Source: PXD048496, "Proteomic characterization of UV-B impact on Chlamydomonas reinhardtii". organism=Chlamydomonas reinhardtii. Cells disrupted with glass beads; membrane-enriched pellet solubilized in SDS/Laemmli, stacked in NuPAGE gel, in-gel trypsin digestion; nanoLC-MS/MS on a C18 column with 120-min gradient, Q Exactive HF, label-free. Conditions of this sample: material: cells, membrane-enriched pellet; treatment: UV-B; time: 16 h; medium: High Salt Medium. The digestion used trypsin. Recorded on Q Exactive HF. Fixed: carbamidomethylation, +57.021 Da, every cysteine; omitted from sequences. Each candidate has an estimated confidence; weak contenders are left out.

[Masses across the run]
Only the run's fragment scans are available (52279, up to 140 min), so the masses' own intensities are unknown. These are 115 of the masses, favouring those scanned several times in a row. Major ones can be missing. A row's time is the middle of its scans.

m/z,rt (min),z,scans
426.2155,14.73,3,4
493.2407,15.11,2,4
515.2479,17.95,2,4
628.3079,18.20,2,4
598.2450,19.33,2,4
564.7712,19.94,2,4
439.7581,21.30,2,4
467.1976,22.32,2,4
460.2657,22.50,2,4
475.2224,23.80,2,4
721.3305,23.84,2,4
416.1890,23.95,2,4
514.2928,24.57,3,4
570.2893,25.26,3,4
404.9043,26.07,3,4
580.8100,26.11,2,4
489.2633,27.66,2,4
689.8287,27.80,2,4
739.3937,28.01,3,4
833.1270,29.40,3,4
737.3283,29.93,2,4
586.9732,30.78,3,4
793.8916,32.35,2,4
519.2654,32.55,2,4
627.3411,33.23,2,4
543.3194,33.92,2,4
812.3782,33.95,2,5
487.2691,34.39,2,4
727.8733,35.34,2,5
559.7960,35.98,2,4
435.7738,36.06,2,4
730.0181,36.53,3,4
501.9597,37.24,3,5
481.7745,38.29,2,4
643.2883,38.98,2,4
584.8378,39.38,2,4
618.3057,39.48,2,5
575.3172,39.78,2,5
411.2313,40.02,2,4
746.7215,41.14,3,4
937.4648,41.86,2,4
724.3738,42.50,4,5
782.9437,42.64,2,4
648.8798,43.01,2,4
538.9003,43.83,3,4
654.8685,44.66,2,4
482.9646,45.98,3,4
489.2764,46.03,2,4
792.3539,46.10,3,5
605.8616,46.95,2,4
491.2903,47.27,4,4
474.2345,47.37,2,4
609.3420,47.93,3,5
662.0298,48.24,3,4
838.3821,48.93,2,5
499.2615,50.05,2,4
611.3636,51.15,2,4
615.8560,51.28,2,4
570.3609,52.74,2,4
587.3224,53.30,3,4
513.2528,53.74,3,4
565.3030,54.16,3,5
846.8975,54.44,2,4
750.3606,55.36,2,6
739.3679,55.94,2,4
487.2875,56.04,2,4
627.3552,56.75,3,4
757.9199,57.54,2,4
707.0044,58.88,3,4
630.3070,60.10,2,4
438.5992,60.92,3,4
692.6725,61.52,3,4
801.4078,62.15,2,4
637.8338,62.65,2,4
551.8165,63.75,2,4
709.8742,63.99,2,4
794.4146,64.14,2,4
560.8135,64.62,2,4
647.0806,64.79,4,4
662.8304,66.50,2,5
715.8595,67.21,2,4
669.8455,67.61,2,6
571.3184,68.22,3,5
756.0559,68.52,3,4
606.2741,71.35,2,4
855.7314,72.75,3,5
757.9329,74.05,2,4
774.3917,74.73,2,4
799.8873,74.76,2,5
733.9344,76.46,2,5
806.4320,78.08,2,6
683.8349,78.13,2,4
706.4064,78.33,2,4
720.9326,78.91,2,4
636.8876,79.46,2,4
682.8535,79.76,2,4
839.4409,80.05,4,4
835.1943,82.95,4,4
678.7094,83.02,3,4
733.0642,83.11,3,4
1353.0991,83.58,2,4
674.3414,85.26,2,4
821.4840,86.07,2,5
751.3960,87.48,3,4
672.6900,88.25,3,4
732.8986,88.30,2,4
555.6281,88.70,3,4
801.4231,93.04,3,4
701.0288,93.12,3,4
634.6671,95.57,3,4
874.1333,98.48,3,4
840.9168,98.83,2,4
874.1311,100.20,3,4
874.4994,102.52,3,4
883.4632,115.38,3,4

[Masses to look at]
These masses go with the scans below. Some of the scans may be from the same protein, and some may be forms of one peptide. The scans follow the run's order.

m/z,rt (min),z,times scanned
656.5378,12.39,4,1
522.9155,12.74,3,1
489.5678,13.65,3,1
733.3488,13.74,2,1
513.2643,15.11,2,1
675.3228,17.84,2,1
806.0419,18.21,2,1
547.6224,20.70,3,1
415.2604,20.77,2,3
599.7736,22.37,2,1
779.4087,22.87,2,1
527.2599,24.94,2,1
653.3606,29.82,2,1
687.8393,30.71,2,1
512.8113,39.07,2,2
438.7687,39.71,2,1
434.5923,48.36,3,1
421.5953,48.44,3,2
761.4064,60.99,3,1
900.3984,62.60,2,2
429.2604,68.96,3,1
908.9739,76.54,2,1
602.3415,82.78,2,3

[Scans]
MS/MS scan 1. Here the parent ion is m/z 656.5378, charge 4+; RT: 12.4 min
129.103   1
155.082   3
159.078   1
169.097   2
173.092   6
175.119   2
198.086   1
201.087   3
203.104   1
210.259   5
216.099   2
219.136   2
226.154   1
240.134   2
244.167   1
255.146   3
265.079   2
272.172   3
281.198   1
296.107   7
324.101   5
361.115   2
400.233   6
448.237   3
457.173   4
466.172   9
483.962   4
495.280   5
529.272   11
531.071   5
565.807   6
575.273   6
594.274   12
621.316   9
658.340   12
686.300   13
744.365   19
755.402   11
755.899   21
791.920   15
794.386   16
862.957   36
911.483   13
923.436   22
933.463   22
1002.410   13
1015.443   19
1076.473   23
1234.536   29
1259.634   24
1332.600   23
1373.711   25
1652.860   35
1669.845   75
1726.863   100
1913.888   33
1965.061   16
Peak assignments: 175.119 y1+; 272.172 y2+; 400.233 y3+; 529.272 y4+; 744.365 y6+; 1076.473 y10+; 1234.536 y12+; 686.300 y13++; 1913.888 y18+; 201.087 b2+; 361.115 b3+; 255.146 y2-NH3+; 173.092 a2+; 198.086 int. GTG-H2O; 216.099 int. GTG
Sequence: AECYADGPKPYHGTGGSMNTEQPR
Match confidence: probable
Lower-ranked matches: none in contention
Protein: Fatty acid photodecarboxylase, chloroplastic (FAP, A8JHB7)

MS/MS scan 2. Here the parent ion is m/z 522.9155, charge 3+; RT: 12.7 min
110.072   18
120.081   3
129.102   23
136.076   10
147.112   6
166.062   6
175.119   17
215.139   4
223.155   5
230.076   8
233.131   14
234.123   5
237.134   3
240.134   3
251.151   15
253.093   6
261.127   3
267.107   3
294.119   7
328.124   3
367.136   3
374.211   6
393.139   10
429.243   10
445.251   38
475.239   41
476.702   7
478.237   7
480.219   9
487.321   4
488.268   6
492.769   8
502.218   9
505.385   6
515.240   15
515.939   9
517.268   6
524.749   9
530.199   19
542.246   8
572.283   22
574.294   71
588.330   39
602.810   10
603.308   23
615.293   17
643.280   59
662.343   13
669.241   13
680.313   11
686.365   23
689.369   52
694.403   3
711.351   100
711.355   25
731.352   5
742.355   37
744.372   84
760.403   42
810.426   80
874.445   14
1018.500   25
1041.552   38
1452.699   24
Peak assignments: 175.119 y1+; 475.239 y3+; 588.330 y4+; 689.369 y5+; 760.403 y6+; 874.445 y7+; 1018.500 y9+; 261.127 b2+; 233.131 a2+; 110.072 imm H; 136.076 imm Y
Sequence: M(+15.99)LGGSSGSNATLYHR
Match confidence: secure
Lower-ranked matches: none in contention
Protein: Fatty acid photodecarboxylase, chloroplastic (FAP, A8JHB7)
Likely interfering peptide: LHDNYIVHEAAQR [z=3] - 251.151 b2+; 374.211 y3+; 445.251 y4+; 480.219 b4+; 574.294 y5+; 643.280 b5+; 711.351 y6+; 1452.699 y12+

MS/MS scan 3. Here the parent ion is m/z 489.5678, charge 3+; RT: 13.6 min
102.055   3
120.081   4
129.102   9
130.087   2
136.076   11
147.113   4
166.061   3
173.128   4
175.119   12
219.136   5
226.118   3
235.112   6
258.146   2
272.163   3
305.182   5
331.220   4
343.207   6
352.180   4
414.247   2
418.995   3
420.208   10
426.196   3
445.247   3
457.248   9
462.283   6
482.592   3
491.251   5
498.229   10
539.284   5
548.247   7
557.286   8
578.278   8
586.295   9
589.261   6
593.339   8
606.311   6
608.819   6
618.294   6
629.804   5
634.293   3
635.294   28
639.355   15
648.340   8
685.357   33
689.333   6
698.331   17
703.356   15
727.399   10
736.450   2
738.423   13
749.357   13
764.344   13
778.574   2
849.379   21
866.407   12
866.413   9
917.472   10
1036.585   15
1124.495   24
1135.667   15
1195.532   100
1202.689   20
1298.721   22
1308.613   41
Peak assignments: 175.119 y1+; 331.220 y2+; 703.356 y5+; 352.180 y5++; 866.413 y6+; 498.229 y7++; 1124.495 y8+; 1195.532 y9+; 1308.613 y10+; 698.331 y11++; 272.163 b3+; 764.344 b7+; 557.286 y4-NH3+; 849.379 y6-NH3+; 589.261 y9-H2O++; 689.333 y11-H2O++; 102.055 imm E; 136.076 imm Y
Sequence: ASLAEEYENERR
Match confidence: secure
Lower-ranked matches: none in contention
Protein: SAM domain-containing protein (CHLRE_16g687182v5, A0A2K3CW56)

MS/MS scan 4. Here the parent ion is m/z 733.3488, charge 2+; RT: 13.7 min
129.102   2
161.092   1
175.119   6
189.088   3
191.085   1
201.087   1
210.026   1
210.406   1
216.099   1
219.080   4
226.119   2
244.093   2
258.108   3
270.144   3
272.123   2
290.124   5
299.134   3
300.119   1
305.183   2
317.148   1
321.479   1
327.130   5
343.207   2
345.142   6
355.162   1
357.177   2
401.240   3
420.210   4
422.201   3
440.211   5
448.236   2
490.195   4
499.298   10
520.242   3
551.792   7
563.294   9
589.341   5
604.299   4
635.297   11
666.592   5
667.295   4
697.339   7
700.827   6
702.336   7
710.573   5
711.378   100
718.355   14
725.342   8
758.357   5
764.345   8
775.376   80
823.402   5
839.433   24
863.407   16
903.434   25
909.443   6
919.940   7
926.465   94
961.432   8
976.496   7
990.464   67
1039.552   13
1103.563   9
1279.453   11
Peak assignments: 175.119 y1+; 563.294 y4+; 775.376 y6+; 903.434 y7+; 990.464 y8+; 1103.563 y9+; 189.088 b2+; 499.298 y4-CH4SO+; 711.378 y6-CH4SO+; 758.357 y6-NH3+; 839.433 y7-CH4SO+; 926.465 y8-CH4SO+; 1039.552 y9-CH4SO+; 258.108 b3-H2O+; 345.142 b4-H2O+; 161.092 a2+; 357.177 int. DLQ
Sequence: TSSSLSQPDLQM(+15.99)R
Match confidence: secure
Lower-ranked matches: none in contention
Protein: Fatty acid photodecarboxylase, chloroplastic (FAP, A8JHB7)

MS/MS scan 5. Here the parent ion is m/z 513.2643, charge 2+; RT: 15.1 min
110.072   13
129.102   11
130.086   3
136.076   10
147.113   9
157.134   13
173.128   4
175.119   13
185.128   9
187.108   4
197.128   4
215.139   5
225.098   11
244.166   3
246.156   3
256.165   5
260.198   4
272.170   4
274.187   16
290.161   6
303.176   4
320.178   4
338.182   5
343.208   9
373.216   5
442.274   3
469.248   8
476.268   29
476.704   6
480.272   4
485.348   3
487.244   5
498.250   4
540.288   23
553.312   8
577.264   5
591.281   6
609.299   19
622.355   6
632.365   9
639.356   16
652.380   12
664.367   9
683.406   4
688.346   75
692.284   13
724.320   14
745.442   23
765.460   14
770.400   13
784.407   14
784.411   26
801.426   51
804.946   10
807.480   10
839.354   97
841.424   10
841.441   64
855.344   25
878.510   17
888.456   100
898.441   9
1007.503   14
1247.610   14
Peak assignments: 175.119 y1+; 476.268 y4+; 688.346 y6+; 801.426 y7+; 888.456 y8+; 225.098 b2+; 338.182 b3+; 784.407 y7-NH3+; 320.178 b3-H2O+; 110.072 imm H
Sequence: HSLPDGIMR
Match confidence: secure
Lower-ranked matches: none in contention
Protein: Adenosylhomocysteinase (CHLRE_03g204250v5, A8IXE0)

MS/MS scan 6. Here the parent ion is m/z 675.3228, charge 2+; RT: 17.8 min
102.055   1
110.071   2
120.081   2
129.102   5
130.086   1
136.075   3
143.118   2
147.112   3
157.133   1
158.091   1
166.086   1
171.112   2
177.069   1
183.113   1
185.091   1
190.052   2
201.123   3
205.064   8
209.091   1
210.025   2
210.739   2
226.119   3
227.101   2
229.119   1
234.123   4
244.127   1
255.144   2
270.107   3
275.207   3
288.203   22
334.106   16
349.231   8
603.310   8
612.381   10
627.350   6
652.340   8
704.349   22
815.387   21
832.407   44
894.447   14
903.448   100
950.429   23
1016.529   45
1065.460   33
Peak assignments: 288.203 y2+; 603.310 y5+; 704.349 y6+; 832.407 y7+; 903.448 y8+; 1016.529 y9+; 205.064 b2+; 334.106 b3+; 158.091 y1-NH3+; 815.387 y7-NH3+; 270.107 b3-CH4SO+; 177.069 a2+; 201.123 int. DI-CO; 229.119 int. DI; 102.055 imm E
Sequence: M(+15.99)GELAQTAEDIR
Match confidence: secure
Lower-ranked matches: none in contention
Protein: Eukaryotic translation initiation factor 3 subunit C (CHLRE_04g217550v5, A0A2K3DTD5)

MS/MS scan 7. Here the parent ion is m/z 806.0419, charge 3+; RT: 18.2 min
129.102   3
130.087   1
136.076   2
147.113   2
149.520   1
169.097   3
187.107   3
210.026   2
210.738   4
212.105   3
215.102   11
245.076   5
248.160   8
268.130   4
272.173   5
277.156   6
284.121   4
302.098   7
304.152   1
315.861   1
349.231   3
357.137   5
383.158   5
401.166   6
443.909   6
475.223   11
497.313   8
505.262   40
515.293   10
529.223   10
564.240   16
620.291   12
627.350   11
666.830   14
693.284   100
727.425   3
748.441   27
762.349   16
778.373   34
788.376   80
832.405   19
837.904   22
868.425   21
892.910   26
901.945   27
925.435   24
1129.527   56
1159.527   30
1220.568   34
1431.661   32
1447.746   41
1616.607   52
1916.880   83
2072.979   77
Peak assignments: 147.113 y1+; 248.160 y2+; 505.262 y5+; 620.291 y6+; 788.376 y8+; 1431.661 y13+; 1916.880 y17+; 2072.979 y19+; 215.102 b2+; 401.166 b4+; 129.102 y1-H2O+; 130.087 y1-NH3+; 892.910 y16-NH3++; 383.158 b4-H2O+; 187.107 a2+; 302.098 int. DEG
Sequence: VDEGVDQLEERTEQPADGAETK
Match confidence: probable
Lower-ranked matches: none in contention
Protein: Eukaryotic translation initiation factor 3 subunit C (CHLRE_04g217550v5, A0A2K3DTD5)

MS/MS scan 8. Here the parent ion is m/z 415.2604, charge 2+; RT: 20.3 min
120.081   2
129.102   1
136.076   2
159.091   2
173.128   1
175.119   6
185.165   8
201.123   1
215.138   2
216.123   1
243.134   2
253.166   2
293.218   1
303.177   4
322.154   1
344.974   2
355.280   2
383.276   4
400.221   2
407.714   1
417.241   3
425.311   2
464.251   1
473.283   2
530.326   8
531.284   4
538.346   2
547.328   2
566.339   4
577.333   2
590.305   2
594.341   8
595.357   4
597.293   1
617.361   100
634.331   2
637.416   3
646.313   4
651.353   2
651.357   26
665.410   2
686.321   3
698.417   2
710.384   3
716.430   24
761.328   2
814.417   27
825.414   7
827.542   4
Peak assignments: 175.119 y1+; 417.241 y3+; 530.326 y4+; 617.361 y5+; 716.430 y6+; 400.221 y3-NH3+; 698.417 y6-H2O+; 185.165 a2+; 173.128 int. SL-CO; 201.123 int. SL; 215.138 int. LE-CO; 243.134 int. LE
Sequence: LVSLLER
Match confidence: uncertain
Lower-ranked matches: IVSIIER, uncertain
Protein: Uncharacterized protein (CHLRE_06g300550v5, A0A2K3DQY7)

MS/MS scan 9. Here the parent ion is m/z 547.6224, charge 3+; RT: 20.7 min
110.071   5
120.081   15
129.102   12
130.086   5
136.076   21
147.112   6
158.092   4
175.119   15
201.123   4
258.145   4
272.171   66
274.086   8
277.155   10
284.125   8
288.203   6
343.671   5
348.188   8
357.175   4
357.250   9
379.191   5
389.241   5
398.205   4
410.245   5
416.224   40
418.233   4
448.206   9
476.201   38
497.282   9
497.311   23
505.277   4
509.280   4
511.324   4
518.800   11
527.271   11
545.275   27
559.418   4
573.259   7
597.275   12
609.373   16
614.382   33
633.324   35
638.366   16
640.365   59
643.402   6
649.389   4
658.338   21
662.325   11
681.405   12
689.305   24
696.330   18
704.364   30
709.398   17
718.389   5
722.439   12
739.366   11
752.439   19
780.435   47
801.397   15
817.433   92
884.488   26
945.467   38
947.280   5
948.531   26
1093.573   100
Peak assignments: 147.112 y1+; 357.250 y3+; 640.365 y6+; 884.488 y8+; 476.201 b4+; 573.259 b5+; 343.671 b6++; 379.191 b7++; 129.102 y1-H2O+; 130.086 y1-NH3+; 739.366 b7-H2O+; 448.206 a4+; 110.071 imm H; 120.081 imm F
Sequence: HSNHPLAPFPGEPLK
Match confidence: secure
Lower-ranked matches: none in contention
Protein: Uncharacterized protein (CHLRE_06g300550v5, A0A2K3DQY7)

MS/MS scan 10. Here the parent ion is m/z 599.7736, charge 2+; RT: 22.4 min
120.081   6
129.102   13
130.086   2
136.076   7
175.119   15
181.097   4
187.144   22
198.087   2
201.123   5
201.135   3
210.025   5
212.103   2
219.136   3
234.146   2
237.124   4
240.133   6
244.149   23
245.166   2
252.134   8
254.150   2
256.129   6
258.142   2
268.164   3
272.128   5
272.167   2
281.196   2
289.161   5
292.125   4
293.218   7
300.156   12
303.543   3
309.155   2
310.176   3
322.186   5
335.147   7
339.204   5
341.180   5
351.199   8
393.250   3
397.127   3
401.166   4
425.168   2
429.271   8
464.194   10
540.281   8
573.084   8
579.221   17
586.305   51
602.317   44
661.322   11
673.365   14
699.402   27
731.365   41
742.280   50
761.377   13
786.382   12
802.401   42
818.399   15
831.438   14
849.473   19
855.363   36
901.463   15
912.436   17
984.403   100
Peak assignments: 175.119 y1+; 335.147 y2+; 464.194 y3+; 579.221 y4+; 742.280 y5+; 855.363 y6+; 984.403 y7+; 602.317 b5-H2O+; 187.144 a2+; 136.076 imm Y
Sequence: TLELYDECR
Match confidence: secure
Lower-ranked matches: none in contention
Protein: 4-alpha-glucanotransferase (STA11, Q9FDV9)

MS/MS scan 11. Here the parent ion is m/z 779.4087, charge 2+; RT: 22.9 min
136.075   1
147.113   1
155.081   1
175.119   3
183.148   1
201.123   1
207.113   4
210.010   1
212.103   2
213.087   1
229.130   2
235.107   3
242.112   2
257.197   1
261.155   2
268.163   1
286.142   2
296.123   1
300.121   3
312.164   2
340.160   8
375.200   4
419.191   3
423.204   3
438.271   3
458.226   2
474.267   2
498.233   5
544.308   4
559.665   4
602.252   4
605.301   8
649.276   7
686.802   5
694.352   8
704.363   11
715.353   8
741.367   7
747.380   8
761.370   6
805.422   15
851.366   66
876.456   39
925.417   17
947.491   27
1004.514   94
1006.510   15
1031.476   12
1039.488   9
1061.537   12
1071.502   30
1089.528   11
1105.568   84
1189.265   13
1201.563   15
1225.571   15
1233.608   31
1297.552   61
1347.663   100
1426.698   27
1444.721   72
Peak assignments: 175.119 y1+; 375.200 y3+; 474.267 y4+; 605.301 y5+; 704.363 y6+; 805.422 y7+; 876.456 y8+; 947.491 y9+; 1004.514 y10+; 1105.568 y11+; 1233.608 y12+; 1347.663 y14+; 1444.721 y15+; 268.163 b3+; 1426.698 y15-H2O+; 183.148 a2+; 155.081 int. PG; 201.123 int. TV; 212.103 int. PGG; 340.160 int. PGGQ
Sequence: IPGGQTGAATVMVAER
Match confidence: secure
Lower-ranked matches: none in contention
Protein: Fatty acid photodecarboxylase, chloroplastic (FAP, A8JHB7)

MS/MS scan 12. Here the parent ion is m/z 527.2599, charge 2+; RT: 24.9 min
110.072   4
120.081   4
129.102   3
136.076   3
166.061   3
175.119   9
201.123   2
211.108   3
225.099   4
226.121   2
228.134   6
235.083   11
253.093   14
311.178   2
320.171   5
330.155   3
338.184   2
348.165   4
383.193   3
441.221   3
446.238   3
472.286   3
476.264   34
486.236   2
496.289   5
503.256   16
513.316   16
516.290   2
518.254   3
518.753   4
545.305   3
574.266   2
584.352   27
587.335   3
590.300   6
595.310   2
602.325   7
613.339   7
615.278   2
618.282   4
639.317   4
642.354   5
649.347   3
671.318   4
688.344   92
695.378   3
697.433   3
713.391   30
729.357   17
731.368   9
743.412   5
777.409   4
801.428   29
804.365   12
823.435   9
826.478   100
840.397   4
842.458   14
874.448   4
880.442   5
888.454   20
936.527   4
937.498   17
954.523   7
Relative to scan 5, the neutral mass is about 27.99 Da heavier. Recurring here: that scan's y1+, y4+, y6+, y7+ and y8+. Shifted by that mass: scan 5's b2+ to 253.093.
Peak assignments: 175.119 y1+; 476.264 y4+; 688.344 y6+; 801.428 y7+; 888.454 y8+; 166.061 b1+; 253.093 b2+; 574.266 y5-NH3+; 671.318 y6-NH3+; 235.083 b2-H2O+; 348.165 b3-H2O+; 225.099 a2+; 338.184 a3+; 518.254 parent-H2O++; 383.193 int. LPDG; 110.072 imm H; 518.753 parent-H2O++ isotope
Sequence: (+27.99)-HSLPDGIMR
Match confidence: probable
Lower-ranked matches: none in contention
Protein: Adenosylhomocysteinase (CHLRE_03g204250v5, A8IXE0)

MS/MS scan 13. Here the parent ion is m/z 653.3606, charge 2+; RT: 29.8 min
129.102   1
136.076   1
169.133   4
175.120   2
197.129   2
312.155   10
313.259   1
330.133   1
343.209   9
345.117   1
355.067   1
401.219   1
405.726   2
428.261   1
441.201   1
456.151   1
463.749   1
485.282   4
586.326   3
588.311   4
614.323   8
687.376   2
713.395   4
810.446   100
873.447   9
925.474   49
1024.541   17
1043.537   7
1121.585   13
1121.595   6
Peak assignments: 175.120 y1+; 428.261 y4+; 485.282 y5+; 614.323 y6+; 713.395 y7+; 810.446 y8+; 405.726 y8++; 925.474 y9+; 1024.541 y10+; 1121.595 y11+; 169.133 int. PV-CO; 197.129 int. PV; 312.155 int. PVD; 441.201 int. DPVE
Sequence: ALPVDPVEGGPVR
Match confidence: secure
Lower-ranked matches: none in contention
Protein: Selenoprotein O (CHLRE_02g108250v5, A0A2K3E2T3)

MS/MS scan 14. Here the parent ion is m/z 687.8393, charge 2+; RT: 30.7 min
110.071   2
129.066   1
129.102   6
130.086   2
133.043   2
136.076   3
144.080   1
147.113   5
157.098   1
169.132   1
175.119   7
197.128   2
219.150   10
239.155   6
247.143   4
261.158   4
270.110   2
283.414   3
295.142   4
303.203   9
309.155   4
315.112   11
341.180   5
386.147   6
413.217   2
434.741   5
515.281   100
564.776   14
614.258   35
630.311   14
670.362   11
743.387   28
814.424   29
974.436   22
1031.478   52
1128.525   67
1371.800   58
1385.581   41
Peak assignments: 147.113 y1+; 303.203 y3+; 515.281 y5+; 630.311 y6+; 743.387 y7+; 814.424 y8+; 1031.478 y10+; 1128.525 y11+; 564.776 y11++; 247.143 b2+; 129.102 y1-H2O+; 130.086 y1-NH3+; 219.150 a2+; 157.098 int. GV; 169.132 int. VP-CO; 197.128 int. VP; 270.110 int. PDG; 315.112 int. PGC; 386.147 int. PGCA; 614.258 int. PGCALD; 133.043 imm C(cam)
Sequence: FVPGCALDPDGVK
Match confidence: secure
Lower-ranked matches: none in contention
Protein: Fatty acid photodecarboxylase, chloroplastic (FAP, A8JHB7)

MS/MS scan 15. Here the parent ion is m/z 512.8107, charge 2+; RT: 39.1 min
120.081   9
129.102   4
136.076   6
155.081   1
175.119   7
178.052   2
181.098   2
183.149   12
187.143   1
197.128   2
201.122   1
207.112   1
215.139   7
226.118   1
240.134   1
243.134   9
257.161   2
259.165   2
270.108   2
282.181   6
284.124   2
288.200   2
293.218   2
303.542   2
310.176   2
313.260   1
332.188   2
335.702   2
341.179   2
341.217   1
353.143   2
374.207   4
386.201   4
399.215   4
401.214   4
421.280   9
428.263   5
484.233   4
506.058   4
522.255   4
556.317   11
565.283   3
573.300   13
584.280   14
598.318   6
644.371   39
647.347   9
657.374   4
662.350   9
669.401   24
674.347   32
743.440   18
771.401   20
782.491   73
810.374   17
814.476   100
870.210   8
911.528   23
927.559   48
Peak assignments: 175.119 y1+; 428.263 y4+; 556.317 y5+; 669.401 y6+; 782.491 y7+; 911.528 y8+; 243.134 b2+; 215.139 a2+; 341.217 int. LQV
Sequence: IELLQVGPR
Match confidence: probable
Lower-ranked matches: none in contention
Protein: Mini-eyespot (MIN1, Q6SR86)

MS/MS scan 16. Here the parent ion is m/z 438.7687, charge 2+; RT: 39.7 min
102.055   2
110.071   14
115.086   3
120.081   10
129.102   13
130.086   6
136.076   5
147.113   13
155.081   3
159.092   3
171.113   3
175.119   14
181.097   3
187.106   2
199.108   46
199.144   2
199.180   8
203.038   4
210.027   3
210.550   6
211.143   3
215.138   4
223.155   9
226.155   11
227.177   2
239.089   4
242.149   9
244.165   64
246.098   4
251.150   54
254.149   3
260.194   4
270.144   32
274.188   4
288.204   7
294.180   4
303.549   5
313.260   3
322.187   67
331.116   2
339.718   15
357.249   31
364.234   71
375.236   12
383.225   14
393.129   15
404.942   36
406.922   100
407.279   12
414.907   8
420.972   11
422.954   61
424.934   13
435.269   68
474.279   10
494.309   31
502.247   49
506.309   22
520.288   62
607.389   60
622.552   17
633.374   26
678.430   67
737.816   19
Peak assignments: 147.113 y1+; 244.165 y2+; 357.249 y3+; 494.309 y4+; 607.389 y5+; 678.430 y6+; 339.718 y6++; 375.236 y7++; 199.108 b2+; 270.144 b3+; 383.225 b4+; 520.288 b5+; 633.374 b6+; 129.102 y1-H2O+; 130.086 y1-NH3+; 226.155 y2-H2O+; 181.097 b2-H2O+; 171.113 a2+; 242.149 a3+; 322.187 int. ALH; 364.234 int. LHL; 435.269 int. ALHL; 110.071 imm H
Sequence: (+27.99)-VAALHLPK
Match confidence: probable
Lower-ranked matches: none in contention
Protein: Adenosylhomocysteinase (CHLRE_03g204250v5, A8IXE0)

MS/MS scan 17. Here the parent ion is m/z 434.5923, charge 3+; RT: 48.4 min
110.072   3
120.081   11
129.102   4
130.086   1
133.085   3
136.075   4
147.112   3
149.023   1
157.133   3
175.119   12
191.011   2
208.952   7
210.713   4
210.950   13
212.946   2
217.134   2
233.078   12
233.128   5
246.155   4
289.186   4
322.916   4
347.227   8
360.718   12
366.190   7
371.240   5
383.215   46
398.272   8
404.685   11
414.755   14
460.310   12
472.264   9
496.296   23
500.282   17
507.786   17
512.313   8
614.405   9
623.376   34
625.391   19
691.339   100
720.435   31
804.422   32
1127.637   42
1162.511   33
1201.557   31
Peak assignments: 175.119 y1+; 398.272 b4+; 512.313 b5+; 625.391 b6+; 507.786 b9++; 1127.637 b10+
Sequence: KAVVNLLEM(+15.99)LR
Match confidence: probable
Lower-ranked matches: none in contention
Protein: Eukaryotic translation initiation factor 3 subunit C (CHLRE_04g217550v5, A0A2K3DTD5)

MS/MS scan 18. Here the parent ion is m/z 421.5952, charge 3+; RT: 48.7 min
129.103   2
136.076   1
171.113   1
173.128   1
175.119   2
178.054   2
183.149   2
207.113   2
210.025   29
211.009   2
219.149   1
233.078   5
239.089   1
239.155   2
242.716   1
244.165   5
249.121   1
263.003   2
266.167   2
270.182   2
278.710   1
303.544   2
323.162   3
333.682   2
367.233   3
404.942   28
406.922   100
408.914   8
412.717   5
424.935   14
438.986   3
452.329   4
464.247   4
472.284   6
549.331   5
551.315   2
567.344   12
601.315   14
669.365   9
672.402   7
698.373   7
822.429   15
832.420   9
Peak assignments: 601.315 y5+; 698.373 y6+; 452.329 b4+; 129.103 y1-H2O+
Sequence: IKIPLPPLDEK
Match confidence: probable
Lower-ranked matches: none in contention
Protein: Cullin family profile domain-containing protein (CHLRE_17g734400v5, A0A2K3CR94)

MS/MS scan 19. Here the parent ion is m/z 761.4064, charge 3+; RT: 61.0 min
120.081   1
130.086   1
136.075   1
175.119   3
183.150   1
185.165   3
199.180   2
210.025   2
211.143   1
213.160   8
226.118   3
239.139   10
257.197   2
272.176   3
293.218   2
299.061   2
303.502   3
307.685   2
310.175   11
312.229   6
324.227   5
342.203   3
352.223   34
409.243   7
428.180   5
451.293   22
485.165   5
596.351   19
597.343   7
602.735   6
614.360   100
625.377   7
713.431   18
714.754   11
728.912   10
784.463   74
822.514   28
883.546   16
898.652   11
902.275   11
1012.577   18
Peak assignments: 175.119 y1+; 614.360 y6+; 307.685 y6++; 713.431 y7+; 784.463 y8+; 883.546 y9+; 1012.577 y10+; 213.160 b2+; 312.229 b3+; 596.351 y6-H2O+; 597.343 y6-NH3+; 185.165 a2+; 226.118 int. AGP; 342.203 int. VLE
Sequence: VLVLEAGPTGDAM(+15.99)EVAVPAGITR
Match confidence: probable
Lower-ranked matches: none in contention
Protein: Fatty acid photodecarboxylase, chloroplastic (FAP, A8JHB7)

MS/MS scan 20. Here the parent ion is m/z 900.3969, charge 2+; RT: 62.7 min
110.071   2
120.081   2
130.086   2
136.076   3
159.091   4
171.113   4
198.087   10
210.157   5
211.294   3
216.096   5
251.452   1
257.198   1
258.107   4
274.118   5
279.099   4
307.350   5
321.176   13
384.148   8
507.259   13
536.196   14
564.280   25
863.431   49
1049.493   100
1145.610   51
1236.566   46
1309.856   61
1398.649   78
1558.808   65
Peak assignments: 321.176 y3+; 507.259 y4+; 564.280 y5+; 863.431 y8+; 1049.493 y9+; 1398.649 y12+; 216.096 b3+; 130.086 y1-NH3+; 198.087 b3-H2O+; 384.148 b5-H2O+; 171.113 int. GL; 258.107 int. AAD; 274.118 int. WS; 279.099 int. DY; 136.076 imm Y; 159.091 imm W
Sequence: GSAADYDAWGLEGWSSK
Match confidence: probable
Lower-ranked matches: none in contention
Protein: Fatty acid photodecarboxylase, chloroplastic (FAP, A8JHB7)

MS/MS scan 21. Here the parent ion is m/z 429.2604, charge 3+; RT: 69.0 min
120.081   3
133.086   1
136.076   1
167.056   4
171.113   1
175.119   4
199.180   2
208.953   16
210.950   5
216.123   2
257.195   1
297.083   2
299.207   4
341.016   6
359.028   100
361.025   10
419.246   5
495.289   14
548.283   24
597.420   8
Peak assignments: 175.119 y1+; 419.246 y3+; 548.283 y4+; 299.207 b3+; 495.289 b5-NH3+
Sequence: KAVVNLLEMLR
Match confidence: probable
Lower-ranked matches: none in contention
Protein: Eukaryotic translation initiation factor 3 subunit C (CHLRE_04g217550v5, A0A2K3DTD5)

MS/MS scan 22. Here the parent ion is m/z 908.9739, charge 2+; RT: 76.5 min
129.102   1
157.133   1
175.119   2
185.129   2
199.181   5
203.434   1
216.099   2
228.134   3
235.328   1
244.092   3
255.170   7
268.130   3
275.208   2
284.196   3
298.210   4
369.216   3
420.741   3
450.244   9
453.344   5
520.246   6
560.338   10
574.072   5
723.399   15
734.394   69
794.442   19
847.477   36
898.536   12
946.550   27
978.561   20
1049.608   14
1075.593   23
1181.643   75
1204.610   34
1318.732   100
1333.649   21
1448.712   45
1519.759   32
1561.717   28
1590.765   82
Peak assignments: 175.119 y1+; 450.244 y4+; 734.394 y8+; 847.477 y9+; 946.550 y10+; 1075.593 y11+; 1204.610 y12+; 1333.649 y13+; 1448.712 y14+; 1519.759 y15+; 1590.765 y16+; 298.210 b3+; 199.181 a2+; 157.133 int. LA-CO; 185.129 int. LA; 228.134 int. LGG
Sequence: LLAADEEEVLGGAVGAFR
Match confidence: secure
Lower-ranked matches: none in contention
Protein: Uncharacterized protein (CHLRE_06g300550v5, A0A2K3DQY7)

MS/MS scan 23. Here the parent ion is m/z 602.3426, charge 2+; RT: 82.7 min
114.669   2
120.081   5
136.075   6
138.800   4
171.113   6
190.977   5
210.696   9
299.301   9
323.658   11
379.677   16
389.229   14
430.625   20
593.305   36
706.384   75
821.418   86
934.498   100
Peak assignments: 593.305 y5+; 706.384 y6+; 821.418 y7+; 934.498 y8+; 171.113 b2+; 120.081 imm F
Sequence: LGVLDLFSSPR
Match confidence: secure
Lower-ranked matches: none in contention
Protein: Halo-acid dehalogenase-like hydrolase (HDH1, Q4KX33)

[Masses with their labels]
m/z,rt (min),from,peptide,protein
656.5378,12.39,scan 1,AECYADGPKPYHGTGGSMNTEQPR,FAP
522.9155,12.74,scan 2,M(+15.99)LGGSSGSNATLYHR,FAP
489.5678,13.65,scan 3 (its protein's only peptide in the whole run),ASLAEEYENERR,SAM domain-containing protein (A0A2K3CW56) (rests on one peptide)
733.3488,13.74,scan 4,TSSSLSQPDLQM(+15.99)R,FAP
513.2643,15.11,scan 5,HSLPDGIMR,Adenosylhomocysteinase (A8IXE0)
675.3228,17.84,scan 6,M(+15.99)GELAQTAEDIR,Eukaryotic translation initiation factor 3 subunit C (A0A2K3DTD5)
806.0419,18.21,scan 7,VDEGVDQLEERTEQPADGAETK,Eukaryotic translation initiation factor 3 subunit C (A0A2K3DTD5)
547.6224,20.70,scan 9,HSNHPLAPFPGEPLK,Uncharacterized protein (A0A2K3DQY7)
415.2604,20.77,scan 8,LVSLLER (I or L uncertain),Uncharacterized protein (A0A2K3DQY7)
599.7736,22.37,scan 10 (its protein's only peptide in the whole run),TLELYDECR,STA11 (rests on one peptide)
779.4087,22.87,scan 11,IPGGQTGAATVMVAER,FAP
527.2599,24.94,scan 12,(+27.99)-HSLPDGIMR,Adenosylhomocysteinase (A8IXE0)
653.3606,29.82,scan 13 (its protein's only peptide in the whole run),ALPVDPVEGGPVR,Selenoprotein O (A0A2K3E2T3) (rests on one peptide)
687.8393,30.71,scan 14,FVPGCALDPDGVK,FAP
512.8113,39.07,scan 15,IELLQVGPR,MIN1
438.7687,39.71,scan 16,(+27.99)-VAALHLPK,Adenosylhomocysteinase (A8IXE0)
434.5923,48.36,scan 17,KAVVNLLEM(+15.99)LR,Eukaryotic translation initiation factor 3 subunit C (A0A2K3DTD5)
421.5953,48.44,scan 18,IKIPLPPLDEK,Cullin family profile domain-containing protein (A0A2K3CR94)
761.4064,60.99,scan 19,VLVLEAGPTGDAM(+15.99)EVAVPAGITR,FAP
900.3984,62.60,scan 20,GSAADYDAWGLEGWSSK,FAP
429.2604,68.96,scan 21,KAVVNLLEMLR,Eukaryotic translation initiation factor 3 subunit C (A0A2K3DTD5)
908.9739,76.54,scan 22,LLAADEEEVLGGAVGAFR,Uncharacterized protein (A0A2K3DQY7)
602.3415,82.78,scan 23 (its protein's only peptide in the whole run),LGVLDLFSSPR,HDH1 (rests on one peptide)

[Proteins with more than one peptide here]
- Scans 1, 2, 4, 11, 14, 19 and 20: 7 peptides of Fatty acid photodecarboxylase, chloroplastic (FAP, A8JHB7). These scans cover residues 72-94, 125-156, 165-188, 400-425 and 576-591 of its 611 residues.
- Scans 5, 12 and 16: 2 peptides of Adenosylhomocysteinase (CHLRE_03g204250v5, A8IXE0). These scans cover residues 245-253 and 445-452 of its 483 residues.
- Scans 6, 7, 17 and 21: 3 peptides of Eukaryotic translation initiation factor 3 subunit C (CHLRE_04g217550v5, A0A2K3DTD5). These scans cover residues 88-99, 315-325 and 335-356 of its 1198 residues.
- Scans 8, 9 and 22: 3 peptides of Uncharacterized protein (CHLRE_06g300550v5, A0A2K3DQY7). These scans cover residues 278-292, 472-478 and 678-695 of its 955 residues.